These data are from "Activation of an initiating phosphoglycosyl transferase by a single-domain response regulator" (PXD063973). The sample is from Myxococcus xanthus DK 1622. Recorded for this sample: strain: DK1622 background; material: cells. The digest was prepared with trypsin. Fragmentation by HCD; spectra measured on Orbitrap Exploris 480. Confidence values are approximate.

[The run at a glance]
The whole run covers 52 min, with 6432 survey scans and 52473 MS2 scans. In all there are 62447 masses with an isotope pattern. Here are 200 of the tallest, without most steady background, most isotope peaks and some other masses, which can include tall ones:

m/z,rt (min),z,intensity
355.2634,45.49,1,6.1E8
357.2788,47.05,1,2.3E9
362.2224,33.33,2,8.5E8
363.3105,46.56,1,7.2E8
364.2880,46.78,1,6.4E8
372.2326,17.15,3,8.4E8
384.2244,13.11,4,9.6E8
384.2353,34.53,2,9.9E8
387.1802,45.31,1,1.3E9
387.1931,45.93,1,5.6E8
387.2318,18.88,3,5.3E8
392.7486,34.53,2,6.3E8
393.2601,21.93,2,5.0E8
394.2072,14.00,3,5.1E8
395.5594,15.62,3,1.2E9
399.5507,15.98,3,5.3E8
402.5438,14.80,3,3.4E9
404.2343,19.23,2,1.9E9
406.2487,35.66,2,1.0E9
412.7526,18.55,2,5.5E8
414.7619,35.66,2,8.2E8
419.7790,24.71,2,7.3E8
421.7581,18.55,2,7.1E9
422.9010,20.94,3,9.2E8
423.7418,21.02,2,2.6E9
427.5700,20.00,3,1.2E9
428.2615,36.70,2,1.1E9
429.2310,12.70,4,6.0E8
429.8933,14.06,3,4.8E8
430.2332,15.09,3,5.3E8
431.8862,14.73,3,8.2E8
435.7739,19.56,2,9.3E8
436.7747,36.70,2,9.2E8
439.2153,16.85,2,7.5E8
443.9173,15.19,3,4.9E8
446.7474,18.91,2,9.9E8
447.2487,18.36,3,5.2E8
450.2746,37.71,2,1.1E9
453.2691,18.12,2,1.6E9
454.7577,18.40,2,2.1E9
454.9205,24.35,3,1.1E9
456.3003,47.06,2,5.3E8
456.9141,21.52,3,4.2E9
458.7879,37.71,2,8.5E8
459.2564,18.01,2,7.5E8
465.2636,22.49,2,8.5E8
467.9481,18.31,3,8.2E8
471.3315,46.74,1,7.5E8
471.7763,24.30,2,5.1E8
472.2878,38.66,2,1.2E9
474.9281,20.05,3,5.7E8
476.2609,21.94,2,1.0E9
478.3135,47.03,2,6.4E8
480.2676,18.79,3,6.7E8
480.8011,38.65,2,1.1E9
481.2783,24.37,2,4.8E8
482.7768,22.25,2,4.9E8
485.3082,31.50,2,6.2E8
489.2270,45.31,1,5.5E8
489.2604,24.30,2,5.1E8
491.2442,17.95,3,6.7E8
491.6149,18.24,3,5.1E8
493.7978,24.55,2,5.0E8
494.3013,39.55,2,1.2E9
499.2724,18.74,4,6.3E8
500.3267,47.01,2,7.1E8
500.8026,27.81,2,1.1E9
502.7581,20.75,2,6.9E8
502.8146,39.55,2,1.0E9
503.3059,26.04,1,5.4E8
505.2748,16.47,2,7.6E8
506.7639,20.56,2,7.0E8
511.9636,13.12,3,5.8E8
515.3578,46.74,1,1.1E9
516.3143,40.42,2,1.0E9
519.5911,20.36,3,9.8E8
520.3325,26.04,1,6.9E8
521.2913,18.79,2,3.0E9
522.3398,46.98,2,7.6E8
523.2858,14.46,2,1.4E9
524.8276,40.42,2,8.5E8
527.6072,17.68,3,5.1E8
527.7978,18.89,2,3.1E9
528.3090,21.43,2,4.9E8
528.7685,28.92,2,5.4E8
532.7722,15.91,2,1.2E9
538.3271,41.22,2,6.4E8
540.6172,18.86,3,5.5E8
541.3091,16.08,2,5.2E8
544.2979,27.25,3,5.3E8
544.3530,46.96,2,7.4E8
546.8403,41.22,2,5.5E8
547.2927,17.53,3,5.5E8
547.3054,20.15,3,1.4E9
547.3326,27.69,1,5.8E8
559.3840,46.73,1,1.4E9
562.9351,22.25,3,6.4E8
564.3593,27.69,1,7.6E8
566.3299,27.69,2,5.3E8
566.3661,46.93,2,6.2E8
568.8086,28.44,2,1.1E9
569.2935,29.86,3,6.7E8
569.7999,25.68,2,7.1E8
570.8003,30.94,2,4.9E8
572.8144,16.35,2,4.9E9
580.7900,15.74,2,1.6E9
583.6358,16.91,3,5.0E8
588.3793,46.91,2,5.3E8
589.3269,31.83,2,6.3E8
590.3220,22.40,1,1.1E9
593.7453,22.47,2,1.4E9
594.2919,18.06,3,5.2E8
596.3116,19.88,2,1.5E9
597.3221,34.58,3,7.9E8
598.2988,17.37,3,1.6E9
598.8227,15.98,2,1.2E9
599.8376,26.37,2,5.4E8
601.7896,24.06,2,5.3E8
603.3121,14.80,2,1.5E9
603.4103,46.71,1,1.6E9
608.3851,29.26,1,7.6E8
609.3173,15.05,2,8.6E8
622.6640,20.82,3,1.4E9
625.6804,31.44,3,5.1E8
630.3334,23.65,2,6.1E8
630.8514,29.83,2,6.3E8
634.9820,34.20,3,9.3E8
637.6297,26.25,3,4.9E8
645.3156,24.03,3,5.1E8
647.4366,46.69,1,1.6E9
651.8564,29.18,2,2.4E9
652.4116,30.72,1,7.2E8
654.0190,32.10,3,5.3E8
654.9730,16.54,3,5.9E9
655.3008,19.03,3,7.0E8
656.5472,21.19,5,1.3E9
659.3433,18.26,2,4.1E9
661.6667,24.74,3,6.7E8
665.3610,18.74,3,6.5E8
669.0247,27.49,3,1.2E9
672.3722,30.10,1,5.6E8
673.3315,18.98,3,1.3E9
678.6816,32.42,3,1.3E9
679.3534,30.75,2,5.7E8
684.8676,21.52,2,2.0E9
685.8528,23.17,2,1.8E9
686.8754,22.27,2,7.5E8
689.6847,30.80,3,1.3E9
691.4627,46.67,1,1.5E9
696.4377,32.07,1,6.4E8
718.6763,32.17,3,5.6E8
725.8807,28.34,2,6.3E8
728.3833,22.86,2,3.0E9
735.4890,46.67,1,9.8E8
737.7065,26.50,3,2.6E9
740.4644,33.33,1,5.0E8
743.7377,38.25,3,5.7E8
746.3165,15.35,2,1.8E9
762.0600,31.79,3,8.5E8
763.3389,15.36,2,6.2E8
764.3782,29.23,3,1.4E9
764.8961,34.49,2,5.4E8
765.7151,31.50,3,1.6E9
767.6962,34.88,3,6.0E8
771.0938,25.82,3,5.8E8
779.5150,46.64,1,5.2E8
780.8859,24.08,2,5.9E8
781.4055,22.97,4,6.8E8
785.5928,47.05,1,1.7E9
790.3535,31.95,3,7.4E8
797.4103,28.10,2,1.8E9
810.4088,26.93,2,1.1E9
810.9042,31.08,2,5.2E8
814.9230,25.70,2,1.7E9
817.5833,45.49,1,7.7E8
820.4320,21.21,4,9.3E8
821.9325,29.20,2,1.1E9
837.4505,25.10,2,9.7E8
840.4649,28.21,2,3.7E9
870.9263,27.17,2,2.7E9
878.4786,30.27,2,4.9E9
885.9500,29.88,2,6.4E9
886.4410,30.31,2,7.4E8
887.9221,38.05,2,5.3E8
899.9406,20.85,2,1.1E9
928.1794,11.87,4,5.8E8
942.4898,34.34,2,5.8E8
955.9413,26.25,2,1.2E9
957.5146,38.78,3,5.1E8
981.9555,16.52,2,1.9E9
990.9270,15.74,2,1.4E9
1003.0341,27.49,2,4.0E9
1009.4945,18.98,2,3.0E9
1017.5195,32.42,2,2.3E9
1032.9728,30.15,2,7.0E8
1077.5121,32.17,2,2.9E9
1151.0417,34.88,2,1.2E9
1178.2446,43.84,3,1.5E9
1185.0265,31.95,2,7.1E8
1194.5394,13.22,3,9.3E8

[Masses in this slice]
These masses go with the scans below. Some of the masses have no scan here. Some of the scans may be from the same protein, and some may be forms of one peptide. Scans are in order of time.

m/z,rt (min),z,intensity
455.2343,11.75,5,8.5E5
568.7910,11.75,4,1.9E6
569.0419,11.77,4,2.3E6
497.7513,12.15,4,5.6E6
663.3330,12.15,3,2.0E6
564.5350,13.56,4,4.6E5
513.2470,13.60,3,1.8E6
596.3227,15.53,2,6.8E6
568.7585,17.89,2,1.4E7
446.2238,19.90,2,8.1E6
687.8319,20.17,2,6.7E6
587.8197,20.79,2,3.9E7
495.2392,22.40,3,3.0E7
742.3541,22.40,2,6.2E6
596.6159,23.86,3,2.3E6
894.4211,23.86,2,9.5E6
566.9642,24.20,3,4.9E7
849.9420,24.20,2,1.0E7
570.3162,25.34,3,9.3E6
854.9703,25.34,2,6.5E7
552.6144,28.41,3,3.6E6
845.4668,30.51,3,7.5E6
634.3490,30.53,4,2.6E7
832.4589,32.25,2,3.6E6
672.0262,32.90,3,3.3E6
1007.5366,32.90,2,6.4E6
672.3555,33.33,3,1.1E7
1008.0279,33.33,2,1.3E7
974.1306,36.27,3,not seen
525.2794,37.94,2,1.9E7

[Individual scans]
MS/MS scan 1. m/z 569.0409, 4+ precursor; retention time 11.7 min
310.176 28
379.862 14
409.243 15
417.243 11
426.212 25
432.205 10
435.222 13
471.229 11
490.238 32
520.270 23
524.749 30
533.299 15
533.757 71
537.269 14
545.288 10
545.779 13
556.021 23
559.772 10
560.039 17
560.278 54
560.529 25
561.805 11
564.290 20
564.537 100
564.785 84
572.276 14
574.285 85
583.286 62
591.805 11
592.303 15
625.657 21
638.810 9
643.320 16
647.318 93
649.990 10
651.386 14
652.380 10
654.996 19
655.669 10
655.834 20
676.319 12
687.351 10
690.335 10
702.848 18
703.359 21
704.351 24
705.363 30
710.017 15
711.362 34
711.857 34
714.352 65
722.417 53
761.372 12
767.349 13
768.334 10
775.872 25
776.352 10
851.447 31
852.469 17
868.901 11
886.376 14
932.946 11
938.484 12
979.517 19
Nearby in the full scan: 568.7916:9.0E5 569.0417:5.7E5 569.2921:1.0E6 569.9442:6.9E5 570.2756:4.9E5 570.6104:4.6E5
Marked peaks: 310.176 is y(2), 409.243 is y(3), 651.386 is y(5), 722.417 is y(6), 851.447 is y(7), 979.517 is y(8), 520.270 is y(13)+++, 471.229 is b(4), 572.276 is b(5), 643.320 is b(6), 714.352 is b(7), 426.212 is b(8)++, 490.238 is b(9)++, 533.757 is b(10)++, 583.286 is b(11)++, 647.318 is b(12)++, 711.362 is b(13)++, 775.872 is b(14)++, 654.996 is b(18)+++, 545.288 is y(9)-H2O++, 545.779 is y(9)-NH3++, 524.749 is b(10)-H2O++, 574.285 is b(11)-H2O++, 638.810 is b(12)-NH3++, 702.848 is b(13)-NH3++, 767.349 is b(14)-NH3++, 564.290 is precursor-H2O++++, 564.537 is precursor-NH3++++, 564.785 is precursor-NH3++++ iso1, 711.857 is b(13)++ iso1
Best hit: QRADTAAHQSVQQEANKVYK with an M+1 precursor
ID confidence: 98%

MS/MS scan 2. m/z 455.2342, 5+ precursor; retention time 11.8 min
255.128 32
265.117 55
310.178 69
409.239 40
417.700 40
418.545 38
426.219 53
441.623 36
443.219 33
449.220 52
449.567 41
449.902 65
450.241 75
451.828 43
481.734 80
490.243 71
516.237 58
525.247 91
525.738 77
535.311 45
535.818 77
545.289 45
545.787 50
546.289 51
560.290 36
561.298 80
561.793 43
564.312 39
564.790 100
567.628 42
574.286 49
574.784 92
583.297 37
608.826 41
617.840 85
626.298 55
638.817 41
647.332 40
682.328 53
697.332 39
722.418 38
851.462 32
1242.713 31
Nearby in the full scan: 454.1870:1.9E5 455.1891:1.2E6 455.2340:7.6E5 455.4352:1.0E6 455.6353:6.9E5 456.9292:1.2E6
Marked peaks: 310.178 is y(2), 409.239 is y(3), 722.418 is y(6), 851.462 is y(7), 647.332 is y(11)++, 567.628 is y(15)+++, 490.243 is b(9)++, 583.297 is b(11)++, 545.289 is y(9)-H2O++, 545.787 is y(9)-NH3++, 626.298 is b(6)-NH3, 697.332 is b(7)-NH3, 417.700 is b(8)-NH3++, 481.734 is b(9)-NH3++, 525.247 is b(10)-NH3++, 574.286 is b(11)-H2O++, 574.784 is b(11)-NH3++, 638.817 is b(12)-NH3++, 451.828 is precursor-NH3^5, 546.289 is y(9)-NH3++ iso1
Best hit: QRADTAAHQSVQQEANKVYK
ID confidence: 90%

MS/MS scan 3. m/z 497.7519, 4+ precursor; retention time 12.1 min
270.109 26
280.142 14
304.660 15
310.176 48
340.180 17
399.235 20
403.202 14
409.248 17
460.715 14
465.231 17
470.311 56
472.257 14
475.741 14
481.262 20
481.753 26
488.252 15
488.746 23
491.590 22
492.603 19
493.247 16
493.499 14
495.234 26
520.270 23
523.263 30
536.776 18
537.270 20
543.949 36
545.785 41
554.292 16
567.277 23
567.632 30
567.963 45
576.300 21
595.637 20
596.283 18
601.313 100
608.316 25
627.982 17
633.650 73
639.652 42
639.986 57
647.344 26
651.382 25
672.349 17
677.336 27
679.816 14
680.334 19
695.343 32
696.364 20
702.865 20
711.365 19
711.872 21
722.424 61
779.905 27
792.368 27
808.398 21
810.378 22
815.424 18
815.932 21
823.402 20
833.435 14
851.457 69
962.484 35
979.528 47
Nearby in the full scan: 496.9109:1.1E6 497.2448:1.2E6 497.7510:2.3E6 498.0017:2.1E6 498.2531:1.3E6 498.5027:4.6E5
Compared with scan 2, the neutral mass is about 284.16 Da lighter. Shared peaks include that scan's y(2), y(3), y(6), y(7), y(11)++ and y(15)+++.
Marked peaks: 310.176 is y(2), 409.248 is y(3), 651.382 is y(5), 722.424 is y(6), 851.457 is y(7), 979.528 is y(8), 554.292 is y(9)++, 647.344 is y(11)++, 711.365 is y(12)++, 779.905 is y(13)++, 520.270 is y(13)+++, 815.424 is y(14)++, 543.949 is y(14)+++, 567.632 is y(15)+++, 601.313 is y(16)+++, 639.652 is y(17)+++, 962.484 is y(8)-NH3, 481.262 is y(8)-H2O++, 481.753 is y(8)-NH3++, 545.785 is y(9)-NH3++, 702.865 is y(12)-NH3++, 270.109 is b(3)-H2O, 493.247 is precursor-H2O++++, 493.499 is precursor-NH3++++, 280.142 is int AAH, 567.963 is y(15)+++ iso1, 639.986 is y(17)+++ iso1, 711.872 is y(12)++ iso1, 815.932 is y(14)++ iso1
Best hit: ADTAAHQSVQQEANKVYK
ID confidence: 99%

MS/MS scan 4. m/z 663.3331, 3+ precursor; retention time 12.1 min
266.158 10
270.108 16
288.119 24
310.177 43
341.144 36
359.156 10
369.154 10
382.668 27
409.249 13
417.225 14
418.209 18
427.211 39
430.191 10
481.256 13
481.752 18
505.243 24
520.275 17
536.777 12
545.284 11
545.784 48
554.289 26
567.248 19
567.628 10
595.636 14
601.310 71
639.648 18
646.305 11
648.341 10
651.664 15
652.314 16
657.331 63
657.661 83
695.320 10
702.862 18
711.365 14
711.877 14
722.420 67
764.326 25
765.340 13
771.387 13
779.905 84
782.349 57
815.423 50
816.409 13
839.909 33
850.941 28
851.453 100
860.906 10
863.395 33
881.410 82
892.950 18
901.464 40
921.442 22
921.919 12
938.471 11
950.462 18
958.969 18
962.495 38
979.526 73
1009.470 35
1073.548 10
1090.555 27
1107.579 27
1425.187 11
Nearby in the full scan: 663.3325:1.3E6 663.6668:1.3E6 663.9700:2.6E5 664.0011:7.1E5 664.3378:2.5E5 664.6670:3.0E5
The same neutral mass as scan 3, at another charge and at about the same time. The peaks in common include that scan's y(7), y(8), y(9)++, y(12)++, y(13)++, y(14)++, y(15)+++ and y(16)+++.
Marked peaks: 310.177 is y(2), 409.249 is y(3), 722.420 is y(6), 851.453 is y(7), 979.526 is y(8), 1107.579 is y(9), 554.289 is y(9)++, 711.365 is y(12)++, 779.905 is y(13)++, 815.423 is y(14)++, 850.941 is y(15)++, 567.628 is y(15)+++, 901.464 is y(16)++, 601.310 is y(16)+++, 958.969 is y(17)++, 288.119 is b(3), 359.156 is b(4), 430.191 is b(5), 567.248 is b(6), 695.320 is b(7), 782.349 is b(8), 881.410 is b(9), 1009.470 is b(10), 505.243 is b(10)++, 839.909 is b(16)++, 921.442 is b(17)++, 417.225 is y(7)-H2O++, 962.495 is y(8)-NH3, 481.256 is y(8)-H2O++, 481.752 is y(8)-NH3++, 1090.555 is y(9)-NH3, 545.284 is y(9)-H2O++, 545.784 is y(9)-NH3++, 702.862 is y(12)-NH3++, 771.387 is y(13)-NH3++, 892.950 is y(16)-NH3++, 950.462 is y(17)-NH3++, 270.108 is b(3)-H2O, 341.144 is b(4)-H2O, 764.326 is b(8)-H2O, 382.668 is b(8)-H2O++, 863.395 is b(9)-H2O, 657.331 is precursor-H2O+++, 657.661 is precursor-NH3+++
Best hit: ADTAAHQSVQQEANKVYK
ID confidence: 99%

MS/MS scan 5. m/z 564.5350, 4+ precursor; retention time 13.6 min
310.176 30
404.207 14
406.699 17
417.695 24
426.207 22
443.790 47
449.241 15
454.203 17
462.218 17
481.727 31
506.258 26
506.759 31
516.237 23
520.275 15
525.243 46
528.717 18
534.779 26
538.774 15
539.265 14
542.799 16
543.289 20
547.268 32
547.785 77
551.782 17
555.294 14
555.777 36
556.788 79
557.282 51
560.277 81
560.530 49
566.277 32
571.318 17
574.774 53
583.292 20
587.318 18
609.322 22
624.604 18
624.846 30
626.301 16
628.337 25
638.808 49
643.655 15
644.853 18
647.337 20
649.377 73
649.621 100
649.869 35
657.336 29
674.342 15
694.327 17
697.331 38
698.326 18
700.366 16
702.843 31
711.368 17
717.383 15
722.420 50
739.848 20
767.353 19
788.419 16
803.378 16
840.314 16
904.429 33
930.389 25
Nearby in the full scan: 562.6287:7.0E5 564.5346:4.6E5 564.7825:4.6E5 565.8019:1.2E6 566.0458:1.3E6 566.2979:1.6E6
Compared with scan 2, this peptide measures about 17.02 Da lighter. The peaks in common include scan 2's y(2), y(6) and y(11)++. Shifted by that mass, divided by the ion's charge: that scan's b(9)++ to 481.727, b(11)++ to 574.774.
Marked peaks: 310.176 is y(2), 722.420 is y(6), 647.337 is y(11)++, 711.368 is y(12)++, 520.275 is y(13)+++, 454.203 is b(4), 626.301 is b(6), 697.331 is b(7), 417.695 is b(8)++, 481.727 is b(9)++, 525.243 is b(10)++, 574.774 is b(11)++, 638.808 is b(12)++, 426.207 is b(12)+++, 702.843 is b(13)++, 767.353 is b(14)++, 516.237 is b(10)-H2O++, 694.327 is b(13)-NH3++, 560.277 is precursor-NH3++++, 560.530 is precursor-NH3++++ iso1
Best hit: [-17.0265]-QRADTAAHQSVQQEANKVYK
ID confidence: 99%

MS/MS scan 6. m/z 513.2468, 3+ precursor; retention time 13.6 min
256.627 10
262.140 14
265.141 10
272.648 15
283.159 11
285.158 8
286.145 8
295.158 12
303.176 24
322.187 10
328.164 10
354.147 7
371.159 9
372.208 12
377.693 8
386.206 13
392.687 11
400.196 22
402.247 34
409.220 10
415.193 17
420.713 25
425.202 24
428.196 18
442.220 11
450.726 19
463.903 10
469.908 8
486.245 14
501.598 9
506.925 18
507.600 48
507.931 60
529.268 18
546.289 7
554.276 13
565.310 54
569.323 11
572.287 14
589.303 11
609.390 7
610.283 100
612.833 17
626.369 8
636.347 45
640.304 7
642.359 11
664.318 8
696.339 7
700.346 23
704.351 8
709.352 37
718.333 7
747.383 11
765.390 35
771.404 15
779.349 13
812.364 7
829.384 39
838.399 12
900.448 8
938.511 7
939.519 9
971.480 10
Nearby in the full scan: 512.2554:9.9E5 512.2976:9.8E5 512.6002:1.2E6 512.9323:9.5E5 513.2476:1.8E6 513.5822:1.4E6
Marked peaks: 262.140 is y(2), 425.202 is y(3), 610.283 is y(5), 709.352 is y(6), 838.399 is y(7), 322.187 is b(3), 409.220 is b(4), 572.287 is b(5), 700.346 is b(6), 829.384 is b(7), 415.193 is b(7)++, 554.276 is b(5)-H2O, 812.364 is b(7)-NH3, 285.158 is int VGQ
Best hit: LAHSYQEVGQYDK
ID confidence: 99%

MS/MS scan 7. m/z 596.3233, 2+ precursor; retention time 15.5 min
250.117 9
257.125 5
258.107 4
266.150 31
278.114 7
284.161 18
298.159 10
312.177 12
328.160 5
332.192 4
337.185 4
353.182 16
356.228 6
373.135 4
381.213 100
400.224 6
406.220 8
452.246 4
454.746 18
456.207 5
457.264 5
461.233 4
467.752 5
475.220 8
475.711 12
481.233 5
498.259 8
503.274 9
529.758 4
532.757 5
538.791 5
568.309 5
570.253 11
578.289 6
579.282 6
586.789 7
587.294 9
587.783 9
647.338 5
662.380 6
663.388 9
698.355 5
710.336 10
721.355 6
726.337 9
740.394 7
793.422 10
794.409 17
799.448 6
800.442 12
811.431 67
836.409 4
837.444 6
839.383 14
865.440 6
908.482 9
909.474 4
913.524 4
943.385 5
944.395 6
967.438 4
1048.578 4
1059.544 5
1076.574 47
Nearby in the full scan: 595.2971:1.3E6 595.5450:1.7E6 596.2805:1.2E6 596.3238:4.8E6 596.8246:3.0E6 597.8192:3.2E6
Marked peaks: 284.161 is y(3), 381.213 is y(4), 452.246 is y(5), 836.409 is y(9), 356.228 is b(3), 740.394 is b(7), 811.431 is b(8), 406.220 is b(8)++, 908.482 is b(9), 454.746 is b(9)++, 503.274 is b(10)++, 1076.574 is b(11), 538.791 is b(11)++, 266.150 is y(3)-H2O, 721.355 is y(8)-H2O, 793.422 is b(8)-H2O, 794.409 is b(8)-NH3, 1059.544 is b(11)-NH3, 1048.578 is a(11), 337.185 is int AAPP, 456.207 is int PESAA
Best hit: LKNPESAAPPAP
ID confidence: 99%

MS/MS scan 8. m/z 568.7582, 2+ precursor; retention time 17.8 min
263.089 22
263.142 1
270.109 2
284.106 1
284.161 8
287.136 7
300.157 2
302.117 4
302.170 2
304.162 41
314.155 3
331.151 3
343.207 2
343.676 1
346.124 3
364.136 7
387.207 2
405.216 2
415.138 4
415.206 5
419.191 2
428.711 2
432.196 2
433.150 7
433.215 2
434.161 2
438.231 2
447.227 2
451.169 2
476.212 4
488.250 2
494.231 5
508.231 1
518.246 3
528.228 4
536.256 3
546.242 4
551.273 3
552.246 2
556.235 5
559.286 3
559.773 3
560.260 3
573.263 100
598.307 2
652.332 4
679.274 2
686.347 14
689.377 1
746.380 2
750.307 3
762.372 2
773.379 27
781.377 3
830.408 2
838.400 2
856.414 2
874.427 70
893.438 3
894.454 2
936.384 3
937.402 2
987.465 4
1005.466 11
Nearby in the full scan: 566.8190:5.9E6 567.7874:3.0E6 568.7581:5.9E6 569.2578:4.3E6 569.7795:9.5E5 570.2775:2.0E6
Marked peaks: 304.162 is y(2), 419.191 is y(3), 476.212 is y(4), 573.263 is y(5), 287.136 is y(5)++, 686.347 is y(6), 343.676 is y(6)++, 773.379 is y(7), 874.427 is y(8), 1005.466 is y(9), 263.089 is b(2), 364.136 is b(3), 451.169 is b(4), 556.235 is y(5)-NH3, 856.414 is y(8)-H2O, 428.711 is y(8)-H2O++, 987.465 is y(9)-H2O, 494.231 is y(9)-H2O++, 346.124 is b(3)-H2O, 546.242 is b(5)-H2O, 270.109 is int PGD, 284.161 is int TSL-H2O, 302.170 is int TSL, 433.215 is int MTSL
Best hit: MMTSLPGDER
ID confidence: 99%

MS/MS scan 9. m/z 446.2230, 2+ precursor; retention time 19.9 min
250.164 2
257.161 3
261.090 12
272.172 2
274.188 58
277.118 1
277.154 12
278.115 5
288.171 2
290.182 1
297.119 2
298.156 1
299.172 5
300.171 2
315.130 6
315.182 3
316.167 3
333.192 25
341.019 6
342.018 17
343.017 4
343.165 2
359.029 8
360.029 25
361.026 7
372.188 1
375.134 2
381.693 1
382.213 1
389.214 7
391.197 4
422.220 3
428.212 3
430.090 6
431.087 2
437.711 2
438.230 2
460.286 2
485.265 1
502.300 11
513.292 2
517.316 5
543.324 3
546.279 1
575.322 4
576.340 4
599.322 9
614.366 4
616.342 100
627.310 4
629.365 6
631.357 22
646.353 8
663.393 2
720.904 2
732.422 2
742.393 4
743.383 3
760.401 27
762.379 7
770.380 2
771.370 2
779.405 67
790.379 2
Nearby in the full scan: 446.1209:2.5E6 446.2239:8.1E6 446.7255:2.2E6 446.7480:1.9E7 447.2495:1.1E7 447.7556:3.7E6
Marked peaks: 333.192 is y(2), 517.316 is y(4), 631.357 is y(5), 760.401 is y(6), 261.090 is b(2), 375.134 is b(3), 315.182 is y(2)-H2O, 316.167 is y(2)-NH3, 742.393 is y(6)-H2O, 372.188 is y(6)-NH3++, 437.711 is precursor-NH3++
Best hit: MENAIWK
ID confidence: 95%
Likely interfering peptide: IYNLDVR (2+, m/z 446.75): 274.188 is y(2), 277.154 is b(2), 389.214 is y(3), 391.197 is b(3), 502.300 is y(4), 616.342 is y(5), 779.405 is y(6)

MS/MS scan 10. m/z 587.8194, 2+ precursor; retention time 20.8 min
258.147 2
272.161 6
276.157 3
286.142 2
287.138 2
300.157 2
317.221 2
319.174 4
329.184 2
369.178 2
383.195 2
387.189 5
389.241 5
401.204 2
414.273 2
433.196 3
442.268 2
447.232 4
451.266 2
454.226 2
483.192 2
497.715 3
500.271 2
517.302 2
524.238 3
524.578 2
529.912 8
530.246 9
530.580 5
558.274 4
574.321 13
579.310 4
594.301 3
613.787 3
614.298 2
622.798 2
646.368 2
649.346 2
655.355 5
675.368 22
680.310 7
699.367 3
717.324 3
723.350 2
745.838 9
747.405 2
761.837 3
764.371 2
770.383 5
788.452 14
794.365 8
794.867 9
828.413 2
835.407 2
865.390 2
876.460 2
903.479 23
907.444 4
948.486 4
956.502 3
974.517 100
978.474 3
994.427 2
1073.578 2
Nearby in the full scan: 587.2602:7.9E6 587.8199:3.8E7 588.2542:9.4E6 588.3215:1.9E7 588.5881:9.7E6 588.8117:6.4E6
Marked peaks: 276.157 is y(2), 389.241 is y(3), 517.302 is y(4), 574.321 is y(5), 675.368 is y(6), 788.452 is y(7), 903.479 is y(8), 974.517 is y(9), 1073.578 is y(10), 272.161 is b(3), 387.189 is b(4), 500.271 is b(5), 258.147 is y(2)-H2O, 329.184 is y(6)-H2O++, 956.502 is y(9)-H2O, 369.178 is b(4)-H2O, 579.310 is precursor-NH3++, 286.142 is int VAD, 287.138 is int TGQ, 300.157 is int ADL, 401.204 is int ADLT
Best hit: TVADLTGQLEK
ID confidence: 99%

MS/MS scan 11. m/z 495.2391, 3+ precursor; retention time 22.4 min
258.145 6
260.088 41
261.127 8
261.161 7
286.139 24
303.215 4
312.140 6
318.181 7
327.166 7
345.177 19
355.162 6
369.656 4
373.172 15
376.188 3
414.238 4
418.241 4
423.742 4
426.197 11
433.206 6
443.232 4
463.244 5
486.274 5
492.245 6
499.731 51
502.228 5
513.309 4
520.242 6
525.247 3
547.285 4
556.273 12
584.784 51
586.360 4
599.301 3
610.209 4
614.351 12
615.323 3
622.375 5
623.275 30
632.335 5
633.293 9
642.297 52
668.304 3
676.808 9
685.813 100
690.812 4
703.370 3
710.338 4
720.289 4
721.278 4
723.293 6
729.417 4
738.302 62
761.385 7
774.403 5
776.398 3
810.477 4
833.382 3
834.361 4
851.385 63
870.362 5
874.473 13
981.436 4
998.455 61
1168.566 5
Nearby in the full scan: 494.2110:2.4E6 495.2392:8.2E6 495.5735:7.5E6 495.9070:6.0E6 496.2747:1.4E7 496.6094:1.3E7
Marked peaks: 303.215 is y(2), 463.244 is y(3), 623.275 is y(4), 312.140 is y(4)++, 738.302 is y(5), 369.656 is y(5)++, 851.385 is y(6), 426.197 is y(6)++, 998.455 is y(7), 499.731 is y(7)++, 556.273 is y(8)++, 1168.566 is y(9), 584.784 is y(9)++, 642.297 is y(10)++, 685.813 is y(11)++, 373.172 is b(4), 720.289 is y(5)-H2O, 721.278 is y(5)-NH3, 833.382 is y(6)-H2O, 834.361 is y(6)-NH3, 981.436 is y(7)-NH3, 633.293 is y(10)-H2O++, 676.808 is y(11)-H2O++, 355.162 is b(4)-H2O, 345.177 is a(4), 260.088 is int SDG, 261.161 is int LF, 286.139 is int DGL, 318.181 is int GLF, 376.188 is int FLD, 433.206 is int DGLF
Best hit: LSDGLFLDC[+57.0215]C[+57.0215]RK
ID confidence: 99%

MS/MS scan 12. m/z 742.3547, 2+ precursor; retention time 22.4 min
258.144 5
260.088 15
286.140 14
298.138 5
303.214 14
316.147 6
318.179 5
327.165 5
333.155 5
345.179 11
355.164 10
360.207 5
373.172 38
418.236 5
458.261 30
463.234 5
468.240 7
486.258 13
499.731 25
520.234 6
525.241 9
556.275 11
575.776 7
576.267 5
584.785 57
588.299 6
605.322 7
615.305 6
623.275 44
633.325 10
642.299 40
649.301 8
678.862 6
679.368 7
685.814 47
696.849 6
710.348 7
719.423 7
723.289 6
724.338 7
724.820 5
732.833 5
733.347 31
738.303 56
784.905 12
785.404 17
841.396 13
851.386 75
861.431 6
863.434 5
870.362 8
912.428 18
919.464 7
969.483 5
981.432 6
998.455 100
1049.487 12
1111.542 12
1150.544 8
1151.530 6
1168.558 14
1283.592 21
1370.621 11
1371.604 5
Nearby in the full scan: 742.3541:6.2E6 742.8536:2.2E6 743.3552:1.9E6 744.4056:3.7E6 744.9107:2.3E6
Same neutral mass as scan 11, in a different charge state and at about the same time. The peaks in common include scan 11's y(6), y(7), y(7)++, y(8)++, y(9), y(9)++, y(10)++ and y(11)++.
Marked peaks: 303.214 is y(2), 623.275 is y(4), 738.303 is y(5), 851.386 is y(6), 998.455 is y(7), 499.731 is y(7)++, 1111.542 is y(8), 556.275 is y(8)++, 1168.558 is y(9), 584.785 is y(9)++, 1283.592 is y(10), 642.299 is y(10)++, 1370.621 is y(11), 685.814 is y(11)++, 316.147 is b(3), 373.172 is b(4), 486.258 is b(5), 633.325 is b(6), 861.431 is b(8), 981.432 is y(7)-NH3, 1150.544 is y(9)-H2O, 1151.530 is y(9)-NH3, 575.776 is y(9)-H2O++, 576.267 is y(9)-NH3++, 298.138 is b(3)-H2O, 355.164 is b(4)-H2O, 345.179 is a(4), 458.261 is a(5), 733.347 is precursor-H2O++, 260.088 is int SDG, 286.140 is int DGL, 318.179 is int GLF
Best hit: LSDGLFLDC[+57.0215]C[+57.0215]RK
ID confidence: 99%
Likely interfering peptide: NAFTHAMYEAATR (2+, m/z 741.84): 333.155 is b(3), 710.348 is y(6), 912.428 is y(8), 1049.487 is y(9)

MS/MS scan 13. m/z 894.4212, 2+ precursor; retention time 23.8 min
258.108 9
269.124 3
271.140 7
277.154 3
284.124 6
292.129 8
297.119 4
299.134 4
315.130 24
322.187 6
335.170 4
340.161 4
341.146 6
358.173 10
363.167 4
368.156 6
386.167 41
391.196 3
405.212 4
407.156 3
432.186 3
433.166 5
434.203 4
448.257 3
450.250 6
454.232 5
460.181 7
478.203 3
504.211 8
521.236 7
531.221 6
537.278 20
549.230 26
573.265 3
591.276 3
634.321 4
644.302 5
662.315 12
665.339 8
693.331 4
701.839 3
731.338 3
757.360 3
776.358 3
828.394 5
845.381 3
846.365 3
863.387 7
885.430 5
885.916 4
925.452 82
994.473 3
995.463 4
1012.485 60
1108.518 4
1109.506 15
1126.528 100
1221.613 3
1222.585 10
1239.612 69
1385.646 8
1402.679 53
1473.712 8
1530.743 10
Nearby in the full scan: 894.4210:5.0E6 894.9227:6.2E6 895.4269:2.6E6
Marked peaks: 322.187 is y(2), 450.250 is y(3), 537.278 is y(4), 665.339 is y(5), 828.394 is y(6), 925.452 is y(7), 1012.485 is y(8), 1126.528 is y(9), 1239.612 is y(10), 1402.679 is y(11), 701.839 is y(11)++, 1473.712 is y(12), 1530.743 is y(13), 258.108 is b(3), 315.130 is b(4), 386.167 is b(5), 549.230 is b(6), 662.315 is b(7), 776.358 is b(8), 863.387 is b(9), 994.473 is y(8)-H2O, 995.463 is y(8)-NH3, 1108.518 is y(9)-H2O, 1109.506 is y(9)-NH3, 1222.585 is y(10)-NH3, 1385.646 is y(11)-NH3, 693.331 is y(11)-NH3++, 757.360 is y(13)-NH3++, 297.119 is b(4)-H2O, 368.156 is b(5)-H2O, 531.221 is b(6)-H2O, 644.302 is b(7)-H2O, 845.381 is b(9)-H2O, 846.365 is b(9)-NH3, 358.173 is a(5), 521.236 is a(6), 634.321 is a(7), 885.916 is precursor-NH3++, 271.140 is int AAGA, 277.154 is int YL, 292.129 is int YQ, 299.134 is int NSP, 363.167 is int SQF, 391.196 is int YLN, 405.212 is int GAYL
Best hit: DAAGAYLNSPYQSQFR
ID confidence: 99%

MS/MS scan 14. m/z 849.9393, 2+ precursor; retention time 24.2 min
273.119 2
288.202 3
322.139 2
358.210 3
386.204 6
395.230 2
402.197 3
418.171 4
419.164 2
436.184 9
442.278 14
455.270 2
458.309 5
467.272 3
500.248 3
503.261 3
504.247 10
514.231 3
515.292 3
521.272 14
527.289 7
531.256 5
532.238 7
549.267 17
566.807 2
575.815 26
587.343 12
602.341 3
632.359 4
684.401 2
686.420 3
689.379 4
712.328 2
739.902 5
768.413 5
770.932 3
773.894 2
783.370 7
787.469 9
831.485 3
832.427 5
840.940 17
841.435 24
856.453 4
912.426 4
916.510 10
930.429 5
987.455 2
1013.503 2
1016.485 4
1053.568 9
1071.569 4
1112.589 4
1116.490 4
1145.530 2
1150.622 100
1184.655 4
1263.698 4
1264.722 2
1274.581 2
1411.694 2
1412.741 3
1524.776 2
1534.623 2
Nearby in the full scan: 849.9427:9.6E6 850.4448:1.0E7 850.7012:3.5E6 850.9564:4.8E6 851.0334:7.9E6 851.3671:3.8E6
Marked peaks: 288.202 is y(2), 458.309 is y(4), 686.420 is y(6), 787.469 is y(7), 916.510 is y(8), 1053.568 is y(9), 527.289 is y(9)++, 1150.622 is y(10), 575.815 is y(10)++, 1263.698 is y(11), 632.359 is y(11)++, 689.379 is y(12)++, 739.902 is y(13)++, 768.413 is y(14)++, 322.139 is b(3), 436.184 is b(4), 549.267 is b(5), 783.370 is b(7), 912.426 is b(8), 1411.694 is b(13), 1524.776 is b(14), 566.807 is y(10)-H2O++, 418.171 is b(4)-H2O, 531.256 is b(5)-H2O, 532.238 is b(5)-NH3, 521.272 is a(5), 840.940 is precursor-H2O++, 841.435 is precursor-NH3++, 273.119 is int GTN, 386.204 is int GTNL
Best hit: YGTNLPHETVEAVLR
ID confidence: 90%
Likely interfering peptide: SAKDIIENQIPETLK (2+, m/z 849.96): 402.197 is b(4), 587.343 is y(5), 1071.569 is y(9), 1112.589 is b(10), 1184.655 is y(10)

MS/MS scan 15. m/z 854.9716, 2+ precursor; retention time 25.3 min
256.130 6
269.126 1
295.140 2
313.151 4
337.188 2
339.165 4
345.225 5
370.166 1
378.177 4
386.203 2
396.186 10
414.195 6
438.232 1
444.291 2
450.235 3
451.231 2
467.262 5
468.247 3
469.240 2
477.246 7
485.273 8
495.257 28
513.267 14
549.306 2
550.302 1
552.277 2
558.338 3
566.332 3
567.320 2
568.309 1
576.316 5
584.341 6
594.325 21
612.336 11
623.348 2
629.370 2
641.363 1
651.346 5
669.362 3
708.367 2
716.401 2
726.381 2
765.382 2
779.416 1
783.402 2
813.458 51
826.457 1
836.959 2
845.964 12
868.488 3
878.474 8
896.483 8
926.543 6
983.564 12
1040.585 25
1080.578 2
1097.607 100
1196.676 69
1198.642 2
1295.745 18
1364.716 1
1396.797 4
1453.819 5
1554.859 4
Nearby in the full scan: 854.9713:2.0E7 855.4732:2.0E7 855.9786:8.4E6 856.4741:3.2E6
Marked peaks: 345.225 is y(3), 444.291 is y(4), 558.338 is y(5), 629.370 is y(6), 716.401 is y(7), 813.458 is y(8), 926.543 is y(9), 983.564 is y(10), 1040.585 is y(11), 1097.607 is y(12), 549.306 is y(12)++, 1196.676 is y(13), 1295.745 is y(14), 1396.797 is y(15), 1453.819 is y(16), 1554.859 is y(17), 826.457 is y(18)++, 256.130 is b(3), 313.151 is b(4), 414.195 is b(5), 513.267 is b(6), 612.336 is b(7), 669.362 is b(8), 726.381 is b(9), 783.402 is b(10), 896.483 is b(11), 1080.578 is b(13), 1364.716 is b(16), 295.140 is b(4)-H2O, 396.186 is b(5)-H2O, 495.257 is b(6)-H2O, 594.325 is b(7)-H2O, 651.346 is b(8)-H2O, 708.367 is b(9)-H2O, 765.382 is b(10)-H2O, 878.474 is b(11)-H2O, 386.203 is a(5), 485.273 is a(6), 584.341 is a(7), 641.363 is a(8), 868.488 is a(11), 845.964 is precursor-H2O++, 469.240 is int PSANV
Best hit: GPTGTVVGGGLPSANVGLR
ID confidence: 99%

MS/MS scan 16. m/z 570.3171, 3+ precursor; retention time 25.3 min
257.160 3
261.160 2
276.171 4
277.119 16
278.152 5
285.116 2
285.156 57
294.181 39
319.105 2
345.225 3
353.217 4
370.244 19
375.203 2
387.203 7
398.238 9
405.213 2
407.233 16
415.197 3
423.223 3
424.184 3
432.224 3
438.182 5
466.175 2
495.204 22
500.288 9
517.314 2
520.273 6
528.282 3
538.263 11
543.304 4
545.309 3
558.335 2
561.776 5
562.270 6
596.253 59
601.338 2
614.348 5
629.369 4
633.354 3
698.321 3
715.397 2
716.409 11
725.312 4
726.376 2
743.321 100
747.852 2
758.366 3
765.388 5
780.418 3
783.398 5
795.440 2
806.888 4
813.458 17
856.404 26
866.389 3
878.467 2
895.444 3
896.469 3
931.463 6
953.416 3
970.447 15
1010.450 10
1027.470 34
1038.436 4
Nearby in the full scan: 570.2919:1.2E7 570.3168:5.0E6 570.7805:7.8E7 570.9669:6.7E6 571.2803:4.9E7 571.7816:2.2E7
The same neutral mass as scan 15, at another charge and at about the same time. Recurring here: that scan's b(9), b(10), b(11), y(3), y(5), y(6), y(7) and y(8).
Marked peaks: 345.225 is y(3), 558.335 is y(5), 629.369 is y(6), 716.409 is y(7), 813.458 is y(8), 407.233 is y(8)++, 726.376 is b(9), 783.398 is b(10), 896.469 is b(11), 795.440 is y(8)-H2O, 765.388 is b(10)-H2O, 878.467 is b(11)-H2O
Best hit: GPTGTVVGGGLPSANVGLR
ID confidence: 90%

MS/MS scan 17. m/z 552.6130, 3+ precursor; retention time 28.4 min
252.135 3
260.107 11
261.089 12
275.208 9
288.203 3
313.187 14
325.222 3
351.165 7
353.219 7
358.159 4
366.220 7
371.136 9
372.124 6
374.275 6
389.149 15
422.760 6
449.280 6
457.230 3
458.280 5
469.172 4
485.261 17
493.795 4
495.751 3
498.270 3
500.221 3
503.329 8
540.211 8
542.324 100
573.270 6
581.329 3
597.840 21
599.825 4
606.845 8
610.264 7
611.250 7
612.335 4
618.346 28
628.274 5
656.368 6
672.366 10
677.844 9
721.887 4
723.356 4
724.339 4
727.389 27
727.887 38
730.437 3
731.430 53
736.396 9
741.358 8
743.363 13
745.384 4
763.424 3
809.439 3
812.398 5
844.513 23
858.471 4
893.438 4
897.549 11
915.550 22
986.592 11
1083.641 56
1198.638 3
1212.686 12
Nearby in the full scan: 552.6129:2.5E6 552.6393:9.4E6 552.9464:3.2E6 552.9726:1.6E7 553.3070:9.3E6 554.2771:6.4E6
Marked peaks: 252.135 is y(5)++, 745.384 is y(7), 858.471 is y(8), 498.270 is y(9)++, 612.335 is y(11)++, 677.844 is y(12)++, 743.363 is y(13)++, 741.358 is b(14)++, 893.438 is b(8)-H2O
Best hit: AVMMLDHLELGEAAR
ID confidence: 75%

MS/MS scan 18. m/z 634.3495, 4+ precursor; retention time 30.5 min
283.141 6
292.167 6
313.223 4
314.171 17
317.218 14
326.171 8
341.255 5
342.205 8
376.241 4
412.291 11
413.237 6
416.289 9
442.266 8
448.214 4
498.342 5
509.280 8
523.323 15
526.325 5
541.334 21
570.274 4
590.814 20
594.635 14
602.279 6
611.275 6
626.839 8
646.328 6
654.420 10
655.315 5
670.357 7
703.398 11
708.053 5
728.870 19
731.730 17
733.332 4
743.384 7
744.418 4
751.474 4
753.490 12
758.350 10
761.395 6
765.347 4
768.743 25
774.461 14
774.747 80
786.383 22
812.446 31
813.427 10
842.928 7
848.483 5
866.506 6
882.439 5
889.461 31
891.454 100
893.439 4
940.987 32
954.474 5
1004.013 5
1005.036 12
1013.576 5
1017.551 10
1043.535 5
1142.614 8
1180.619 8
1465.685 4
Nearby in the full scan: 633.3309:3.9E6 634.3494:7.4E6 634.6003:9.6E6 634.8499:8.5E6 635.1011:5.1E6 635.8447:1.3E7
Marked peaks: 317.218 is y(3), 416.289 is y(4), 703.398 is y(7), 889.461 is y(9), 1017.551 is y(10), 509.280 is y(10)++, 1180.619 is y(11), 590.814 is y(11)++, 728.870 is y(13)++, 786.383 is y(14)++, 842.928 is y(15)++, 891.454 is y(16)++, 594.635 is y(16)+++, 940.987 is y(17)++, 1005.036 is y(18)++, 670.357 is y(18)+++, 708.053 is y(19)+++, 731.730 is y(20)+++, 774.747 is y(21)+++, 812.446 is y(22)+++, 342.205 is b(3), 413.237 is b(4), 526.325 is b(5), 654.420 is b(6), 753.490 is b(7), 646.328 is y(12)-H2O++, 882.439 is y(16)-H2O++, 292.167 is int YK, 313.223 is int ALK, 314.171 is int LEA, 326.171 is int PLD, 341.255 is int LKV, 412.291 is int ALKV, 442.266 is int EALK, 602.279 is int PLDFE, 765.347 is int PLDFEY
Best hit: VLEALKVPLDFEYKDAGTEVVAK
ID confidence: 99%
Likely interfering peptide: FHLYTVPGQVFYDASR (3+, m/z 633.99): 448.214 is y(4), 611.275 is y(5), 758.350 is y(6), 761.395 is b(6), 1043.535 is b(9)

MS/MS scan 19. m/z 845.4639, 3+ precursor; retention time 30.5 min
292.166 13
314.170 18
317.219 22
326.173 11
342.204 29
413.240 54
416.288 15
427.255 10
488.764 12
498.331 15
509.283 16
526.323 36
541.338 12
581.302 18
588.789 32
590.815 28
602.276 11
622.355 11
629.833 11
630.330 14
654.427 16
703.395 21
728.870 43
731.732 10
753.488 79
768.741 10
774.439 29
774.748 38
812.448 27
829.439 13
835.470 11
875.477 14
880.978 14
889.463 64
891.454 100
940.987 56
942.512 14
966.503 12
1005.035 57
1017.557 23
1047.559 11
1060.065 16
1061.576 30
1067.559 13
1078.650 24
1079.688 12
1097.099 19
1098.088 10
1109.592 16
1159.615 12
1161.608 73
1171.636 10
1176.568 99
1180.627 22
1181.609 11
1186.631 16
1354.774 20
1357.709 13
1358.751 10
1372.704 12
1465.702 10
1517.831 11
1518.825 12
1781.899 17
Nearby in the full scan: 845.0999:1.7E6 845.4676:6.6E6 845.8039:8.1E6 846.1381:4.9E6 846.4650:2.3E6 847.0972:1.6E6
The same neutral mass as scan 18, at another charge and at about the same time. Shared peaks include scan 18's y(11), y(11)++, y(13)++, y(16)++, y(17)++, y(18)++, y(20)+++ and y(21)+++.
Marked peaks: 317.219 is y(3), 416.288 is y(4), 703.395 is y(7), 774.439 is y(8), 889.463 is y(9), 1017.557 is y(10), 509.283 is y(10)++, 1180.627 is y(11), 590.815 is y(11)++, 728.870 is y(13)++, 1781.899 is y(16), 891.454 is y(16)++, 940.987 is y(17)++, 1005.035 is y(18)++, 1061.576 is y(19)++, 1097.099 is y(20)++, 731.732 is y(20)+++, 1161.608 is y(21)++, 774.748 is y(21)+++, 342.204 is b(3), 413.240 is b(4), 526.323 is b(5), 654.427 is b(6), 753.488 is b(7), 1078.650 is b(10), 1354.774 is b(12), 1517.831 is b(13), 880.978 is b(15)++, 1060.065 is b(19)++, 1109.592 is b(20)++, 498.331 is a(5), 292.166 is int YK, 314.170 is int LEA, 326.173 is int PLD, 427.255 is int LEAL, 1518.825 is b(13) iso1
Best hit: VLEALKVPLDFEYKDAGTEVVAK
ID confidence: 99%

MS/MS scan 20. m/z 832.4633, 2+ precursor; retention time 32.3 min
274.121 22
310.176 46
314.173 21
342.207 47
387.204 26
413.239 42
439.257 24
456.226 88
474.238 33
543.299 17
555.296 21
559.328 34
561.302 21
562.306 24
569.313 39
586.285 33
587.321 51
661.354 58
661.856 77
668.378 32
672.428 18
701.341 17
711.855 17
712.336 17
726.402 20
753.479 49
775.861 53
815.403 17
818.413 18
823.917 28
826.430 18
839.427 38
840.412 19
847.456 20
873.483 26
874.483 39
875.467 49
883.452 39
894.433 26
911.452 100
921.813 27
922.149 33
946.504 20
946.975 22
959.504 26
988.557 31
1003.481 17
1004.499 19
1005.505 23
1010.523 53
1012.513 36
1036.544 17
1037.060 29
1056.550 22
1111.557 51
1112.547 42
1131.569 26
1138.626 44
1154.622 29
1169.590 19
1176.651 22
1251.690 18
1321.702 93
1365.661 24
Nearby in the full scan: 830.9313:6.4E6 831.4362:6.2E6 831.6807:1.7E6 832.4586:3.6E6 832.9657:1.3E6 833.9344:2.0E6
Against scan 18, this peptide measures about 870.46 Da lighter. Recurring here: scan 18's b(3), b(4) and b(7). Moved by the same mass, divided by the ion's charge: scan 18's y(16)++ to 456.226 (y(7)++ here).
Marked peaks: 310.176 is y(2), 586.285 is y(4), 911.452 is y(7), 456.226 is y(7)++, 1010.523 is y(8), 1138.626 is y(9), 1251.690 is y(10), 726.402 is y(12)++, 342.207 is b(3), 413.239 is b(4), 753.479 is b(7), 894.433 is y(7)-NH3, 561.302 is y(9)-NH3++, 314.173 is int LEA
Best hit: VLEALKVPLDFEYK
ID confidence: 90%

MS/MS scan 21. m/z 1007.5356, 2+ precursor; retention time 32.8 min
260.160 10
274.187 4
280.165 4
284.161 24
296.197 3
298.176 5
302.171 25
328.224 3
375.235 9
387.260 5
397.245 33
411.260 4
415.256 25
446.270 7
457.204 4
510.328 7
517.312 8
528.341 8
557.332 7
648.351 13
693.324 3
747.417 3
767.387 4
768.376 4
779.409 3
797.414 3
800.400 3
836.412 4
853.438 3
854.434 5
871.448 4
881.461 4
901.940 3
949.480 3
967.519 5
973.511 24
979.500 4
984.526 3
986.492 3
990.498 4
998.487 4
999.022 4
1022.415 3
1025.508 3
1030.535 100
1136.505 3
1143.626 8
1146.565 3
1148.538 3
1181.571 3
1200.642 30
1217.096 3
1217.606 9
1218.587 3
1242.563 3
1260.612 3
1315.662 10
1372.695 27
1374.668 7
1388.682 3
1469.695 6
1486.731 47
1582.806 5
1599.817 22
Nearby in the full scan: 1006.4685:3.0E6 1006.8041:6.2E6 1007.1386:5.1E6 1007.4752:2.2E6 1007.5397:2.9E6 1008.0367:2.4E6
Marked peaks: 274.187 is y(2), 375.235 is y(3), 446.270 is y(4), 517.312 is y(5), 648.351 is y(6), 747.417 is y(7), 973.511 is y(9), 1030.535 is y(10), 1143.626 is y(11), 1200.642 is y(12), 1315.662 is y(13), 1372.695 is y(14), 1486.731 is y(15), 1599.817 is y(16), 800.400 is y(16)++, 302.171 is b(3), 415.256 is b(4), 528.341 is b(5), 871.448 is b(9), 984.526 is b(10), 1469.695 is y(15)-NH3, 1582.806 is y(16)-NH3, 284.161 is b(3)-H2O, 397.245 is b(4)-H2O, 510.328 is b(5)-H2O, 797.414 is b(8)-NH3, 853.438 is b(9)-H2O, 854.434 is b(9)-NH3, 967.519 is b(10)-NH3, 387.260 is a(4), 999.022 is precursor-NH3++, 328.224 is int TII
Best hit: TVTIINGDGIGPEVMAATVR
ID confidence: 99%

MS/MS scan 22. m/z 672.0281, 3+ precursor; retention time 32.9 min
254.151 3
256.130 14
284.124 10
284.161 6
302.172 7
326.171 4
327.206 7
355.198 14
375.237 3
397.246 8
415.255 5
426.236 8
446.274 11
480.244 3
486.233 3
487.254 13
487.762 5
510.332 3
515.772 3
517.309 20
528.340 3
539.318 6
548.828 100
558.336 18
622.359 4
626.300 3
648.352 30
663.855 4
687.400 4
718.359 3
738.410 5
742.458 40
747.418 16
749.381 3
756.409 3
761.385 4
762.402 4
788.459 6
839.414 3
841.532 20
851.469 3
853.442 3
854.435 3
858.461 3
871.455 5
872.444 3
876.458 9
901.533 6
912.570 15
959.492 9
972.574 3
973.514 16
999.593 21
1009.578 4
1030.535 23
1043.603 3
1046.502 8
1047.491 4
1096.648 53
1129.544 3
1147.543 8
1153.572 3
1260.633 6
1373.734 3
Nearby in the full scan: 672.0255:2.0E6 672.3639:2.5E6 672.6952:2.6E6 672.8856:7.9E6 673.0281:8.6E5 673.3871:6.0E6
Same neutral mass as scan 21, at another charge and at about the same time. Shared peaks include that scan's b(9), y(3), y(4), y(5), y(6), y(7), y(9) and y(10).
Marked peaks: 375.237 is y(3), 446.274 is y(4), 517.309 is y(5), 648.352 is y(6), 747.418 is y(7), 876.458 is y(8), 973.514 is y(9), 487.254 is y(9)++, 1030.535 is y(10), 515.772 is y(10)++, 302.172 is b(3), 415.255 is b(4), 528.340 is b(5), 871.455 is b(9), 858.461 is y(8)-H2O, 284.161 is b(3)-H2O, 397.246 is b(4)-H2O, 510.332 is b(5)-H2O, 853.442 is b(9)-H2O, 854.435 is b(9)-NH3, 284.124 is int GPE, 326.171 is int PEV
Best hit: TVTIINGDGIGPEVMAATVR
ID confidence: 99%

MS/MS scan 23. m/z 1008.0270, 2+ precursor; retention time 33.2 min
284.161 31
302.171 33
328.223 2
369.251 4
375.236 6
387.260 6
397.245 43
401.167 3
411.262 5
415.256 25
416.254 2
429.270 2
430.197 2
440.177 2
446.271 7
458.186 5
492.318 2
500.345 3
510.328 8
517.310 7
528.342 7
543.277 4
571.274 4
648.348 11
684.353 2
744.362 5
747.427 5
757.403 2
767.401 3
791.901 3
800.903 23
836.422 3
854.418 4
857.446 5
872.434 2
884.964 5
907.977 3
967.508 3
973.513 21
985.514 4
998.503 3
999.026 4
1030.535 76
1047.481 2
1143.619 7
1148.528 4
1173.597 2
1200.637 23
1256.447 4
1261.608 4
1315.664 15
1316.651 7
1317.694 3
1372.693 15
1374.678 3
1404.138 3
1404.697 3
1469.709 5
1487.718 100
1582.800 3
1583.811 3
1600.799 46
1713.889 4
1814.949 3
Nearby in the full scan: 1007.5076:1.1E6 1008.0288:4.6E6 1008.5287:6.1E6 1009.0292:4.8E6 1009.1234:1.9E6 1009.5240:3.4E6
Relative to scan 22, this peptide measures about 0.98 Da heavier. Recurring here: scan 22's b(5), y(3), y(4), y(5), y(6), y(7), y(9) and y(10). Moved by the same mass: scan 22's b(9) to 872.434.
Marked peaks: 375.236 is y(3), 446.271 is y(4), 517.310 is y(5), 648.348 is y(6), 747.427 is y(7), 973.513 is y(9), 1030.535 is y(10), 1143.619 is y(11), 1200.637 is y(12), 1315.664 is y(13), 1372.693 is y(14), 1487.718 is y(15), 744.362 is y(15)++, 1600.799 is y(16), 800.903 is y(16)++, 1713.889 is y(17), 857.446 is y(17)++, 1814.949 is y(18), 907.977 is y(18)++, 302.171 is b(3), 415.256 is b(4), 528.342 is b(5), 872.434 is b(9), 985.514 is b(10), 1469.709 is y(15)-H2O, 1582.800 is y(16)-H2O, 791.901 is y(16)-H2O++, 284.161 is b(3)-H2O, 397.245 is b(4)-H2O, 510.328 is b(5)-H2O, 854.418 is b(9)-H2O, 967.508 is b(10)-H2O, 387.260 is a(4), 500.345 is a(5), 999.026 is precursor-H2O++, 328.223 is int TII, 401.167 is int IN[+0.9840]GD, 1583.811 is y(16)-H2O iso1
Best hit: TVTIIN[+0.9840]GDGIGPEVMAATVR
ID confidence: 99%

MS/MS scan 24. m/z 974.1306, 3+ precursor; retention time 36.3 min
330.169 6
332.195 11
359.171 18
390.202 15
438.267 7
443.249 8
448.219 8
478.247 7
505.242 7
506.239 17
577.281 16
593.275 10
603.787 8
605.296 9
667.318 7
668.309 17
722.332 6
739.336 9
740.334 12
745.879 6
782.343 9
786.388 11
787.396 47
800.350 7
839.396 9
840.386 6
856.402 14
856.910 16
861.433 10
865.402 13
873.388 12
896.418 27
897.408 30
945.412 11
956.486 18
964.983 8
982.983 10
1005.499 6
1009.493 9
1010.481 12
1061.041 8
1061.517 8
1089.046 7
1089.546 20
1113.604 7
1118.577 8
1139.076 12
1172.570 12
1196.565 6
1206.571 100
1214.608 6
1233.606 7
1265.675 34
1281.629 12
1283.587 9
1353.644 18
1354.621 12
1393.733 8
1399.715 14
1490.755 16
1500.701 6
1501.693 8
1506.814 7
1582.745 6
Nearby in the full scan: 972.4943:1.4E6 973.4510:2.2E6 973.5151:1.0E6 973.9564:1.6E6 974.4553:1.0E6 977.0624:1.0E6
Marked peaks: 390.202 is y(3), 667.318 is y(5), 839.396 is y(7), 896.418 is y(8), 1009.493 is y(9), 1172.570 is y(10), 1010.481 is y(18)++, 332.195 is b(3), 577.281 is b(5), 1582.745 is b(15)-NH3
Best hit: FLAMNPPQDQALDASFYLGTAYNNTR with an M+2 precursor
ID confidence: 70%
Other possibilities: FLAMNPPQDQALDASFYLGTAYN[+0.9840]NTR with an M+1 precursor (confidence 10%)
The extra dalton could be deamidation or an isotope peak.

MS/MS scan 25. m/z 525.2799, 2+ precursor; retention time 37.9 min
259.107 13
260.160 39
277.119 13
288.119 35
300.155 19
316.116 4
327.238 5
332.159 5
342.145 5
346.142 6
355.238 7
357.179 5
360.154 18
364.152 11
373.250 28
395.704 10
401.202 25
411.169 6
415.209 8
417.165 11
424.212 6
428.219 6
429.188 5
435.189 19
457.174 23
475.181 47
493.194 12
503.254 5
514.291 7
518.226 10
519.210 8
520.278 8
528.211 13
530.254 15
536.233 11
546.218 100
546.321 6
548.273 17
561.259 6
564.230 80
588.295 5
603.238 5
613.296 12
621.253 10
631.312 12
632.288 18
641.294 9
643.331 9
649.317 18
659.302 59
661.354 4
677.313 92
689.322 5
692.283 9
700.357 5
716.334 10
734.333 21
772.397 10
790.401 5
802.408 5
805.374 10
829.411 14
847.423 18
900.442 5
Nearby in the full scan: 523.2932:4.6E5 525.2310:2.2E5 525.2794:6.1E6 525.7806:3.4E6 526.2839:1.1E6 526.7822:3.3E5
Marked peaks: 260.160 is y(3), 373.250 is y(4), 277.119 is b(2), 493.194 is b(4), 564.230 is b(5), 677.313 is b(6), 790.401 is b(7), 847.423 is b(8), 259.107 is b(2)-H2O, 360.154 is b(3)-H2O, 475.181 is b(4)-H2O, 546.218 is b(5)-H2O, 659.302 is b(6)-H2O, 772.397 is b(7)-H2O, 829.411 is b(8)-H2O, 900.442 is b(9)-H2O, 536.233 is a(5), 649.317 is a(6), 288.119 is int TDA, 300.155 is int DAI, 346.142 is int FTD-H2O, 364.152 is int FTD, 401.202 is int TDAI, 435.189 is int FTDA
Best hit: EFTDAIIGAL
ID confidence: 99%

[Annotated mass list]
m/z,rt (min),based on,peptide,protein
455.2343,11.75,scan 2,QRADTAAHQSVQQEANKVYK,Uncharacterized protein (Q1D570)
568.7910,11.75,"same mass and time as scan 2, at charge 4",QRADTAAHQSVQQEANKVYK,Uncharacterized protein (Q1D570)
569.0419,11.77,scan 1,QRADTAAHQSVQQEANKVYK with an M+1 precursor,Uncharacterized protein (Q1D570)
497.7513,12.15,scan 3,ADTAAHQSVQQEANKVYK,Uncharacterized protein (Q1D570)
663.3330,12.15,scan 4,ADTAAHQSVQQEANKVYK,Uncharacterized protein (Q1D570)
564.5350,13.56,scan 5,[-17.0265]-QRADTAAHQSVQQEANKVYK,Uncharacterized protein (Q1D570)
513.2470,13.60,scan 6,LAHSYQEVGQYDK,Uncharacterized protein (Q1D570)
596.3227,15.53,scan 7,LKNPESAAPPAP,Uncharacterized protein (Q1D570)
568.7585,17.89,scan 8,MMTSLPGDER,Uncharacterized protein (Q1D570)
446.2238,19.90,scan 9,MENAIWK,"Isocitrate dehydrogenase, NAD-dependent (Q1CYR1)"
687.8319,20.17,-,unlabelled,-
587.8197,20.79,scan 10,TVADLTGQLEK,Uncharacterized protein (Q1D570)
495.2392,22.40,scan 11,LSDGLFLDC[+57.0215]C[+57.0215]RK,"Isocitrate dehydrogenase, NAD-dependent (Q1CYR1)"
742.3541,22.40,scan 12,LSDGLFLDC[+57.0215]C[+57.0215]RK,"Isocitrate dehydrogenase, NAD-dependent (Q1CYR1)"
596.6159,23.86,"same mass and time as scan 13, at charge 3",DAAGAYLNSPYQSQFR,Uncharacterized protein (Q1D570)
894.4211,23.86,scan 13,DAAGAYLNSPYQSQFR,Uncharacterized protein (Q1D570)
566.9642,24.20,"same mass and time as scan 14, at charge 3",YGTNLPHETVEAVLR,"Isocitrate dehydrogenase, NAD-dependent (Q1CYR1)"
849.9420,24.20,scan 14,YGTNLPHETVEAVLR,"Isocitrate dehydrogenase, NAD-dependent (Q1CYR1)"
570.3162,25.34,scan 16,GPTGTVVGGGLPSANVGLR,"Isocitrate dehydrogenase, NAD-dependent (Q1CYR1)"
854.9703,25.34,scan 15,GPTGTVVGGGLPSANVGLR,"Isocitrate dehydrogenase, NAD-dependent (Q1CYR1)"
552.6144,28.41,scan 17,AVMMLDHLELGEAAR (uncertain),"Isocitrate dehydrogenase, NAD-dependent (Q1CYR1), if the peptide is right"
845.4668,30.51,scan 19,VLEALKVPLDFEYKDAGTEVVAK,"Isocitrate dehydrogenase, NAD-dependent (Q1CYR1)"
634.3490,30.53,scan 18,VLEALKVPLDFEYKDAGTEVVAK,"Isocitrate dehydrogenase, NAD-dependent (Q1CYR1)"
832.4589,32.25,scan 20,VLEALKVPLDFEYK,"Isocitrate dehydrogenase, NAD-dependent (Q1CYR1)"
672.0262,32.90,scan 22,TVTIINGDGIGPEVMAATVR,"Isocitrate dehydrogenase, NAD-dependent (Q1CYR1)"
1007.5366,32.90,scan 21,TVTIINGDGIGPEVMAATVR,"Isocitrate dehydrogenase, NAD-dependent (Q1CYR1)"
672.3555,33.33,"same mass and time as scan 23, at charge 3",TVTIIN[+0.9840]GDGIGPEVMAATVR,"Isocitrate dehydrogenase, NAD-dependent (Q1CYR1)"
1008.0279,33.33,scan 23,TVTIIN[+0.9840]GDGIGPEVMAATVR,"Isocitrate dehydrogenase, NAD-dependent (Q1CYR1)"
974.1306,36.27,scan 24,FLAMNPPQDQALDASFYLGTAYNNTR with an M+2 precursor (uncertain),"Uncharacterized protein (Q1D570), if the peptide is right"
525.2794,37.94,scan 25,EFTDAIIGAL,"Isocitrate dehydrogenase, NAD-dependent (Q1CYR1)"

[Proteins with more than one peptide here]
- Scans 1, 2, 3, 4, 5, 6, 7, 8, 10 and 13: 7 peptides of Uncharacterized protein (MXAN_4024, Q1D570). These scans cover residues 110-150, 265-277, 284-299 and 308-319 of its 328 residues. Scan 24 may belong here too.
- Scans 9, 11, 12, 14, 15, 16, 18, 19, 20, 21, 22, 23 and 25: 8 peptides of Isocitrate dehydrogenase, NAD-dependent (MXAN_6337, Q1CYR1). These scans cover residues 6-63, 70-88, 179-190, 299-305 and 325-334 of its 334 residues. Scan 17 may belong here too.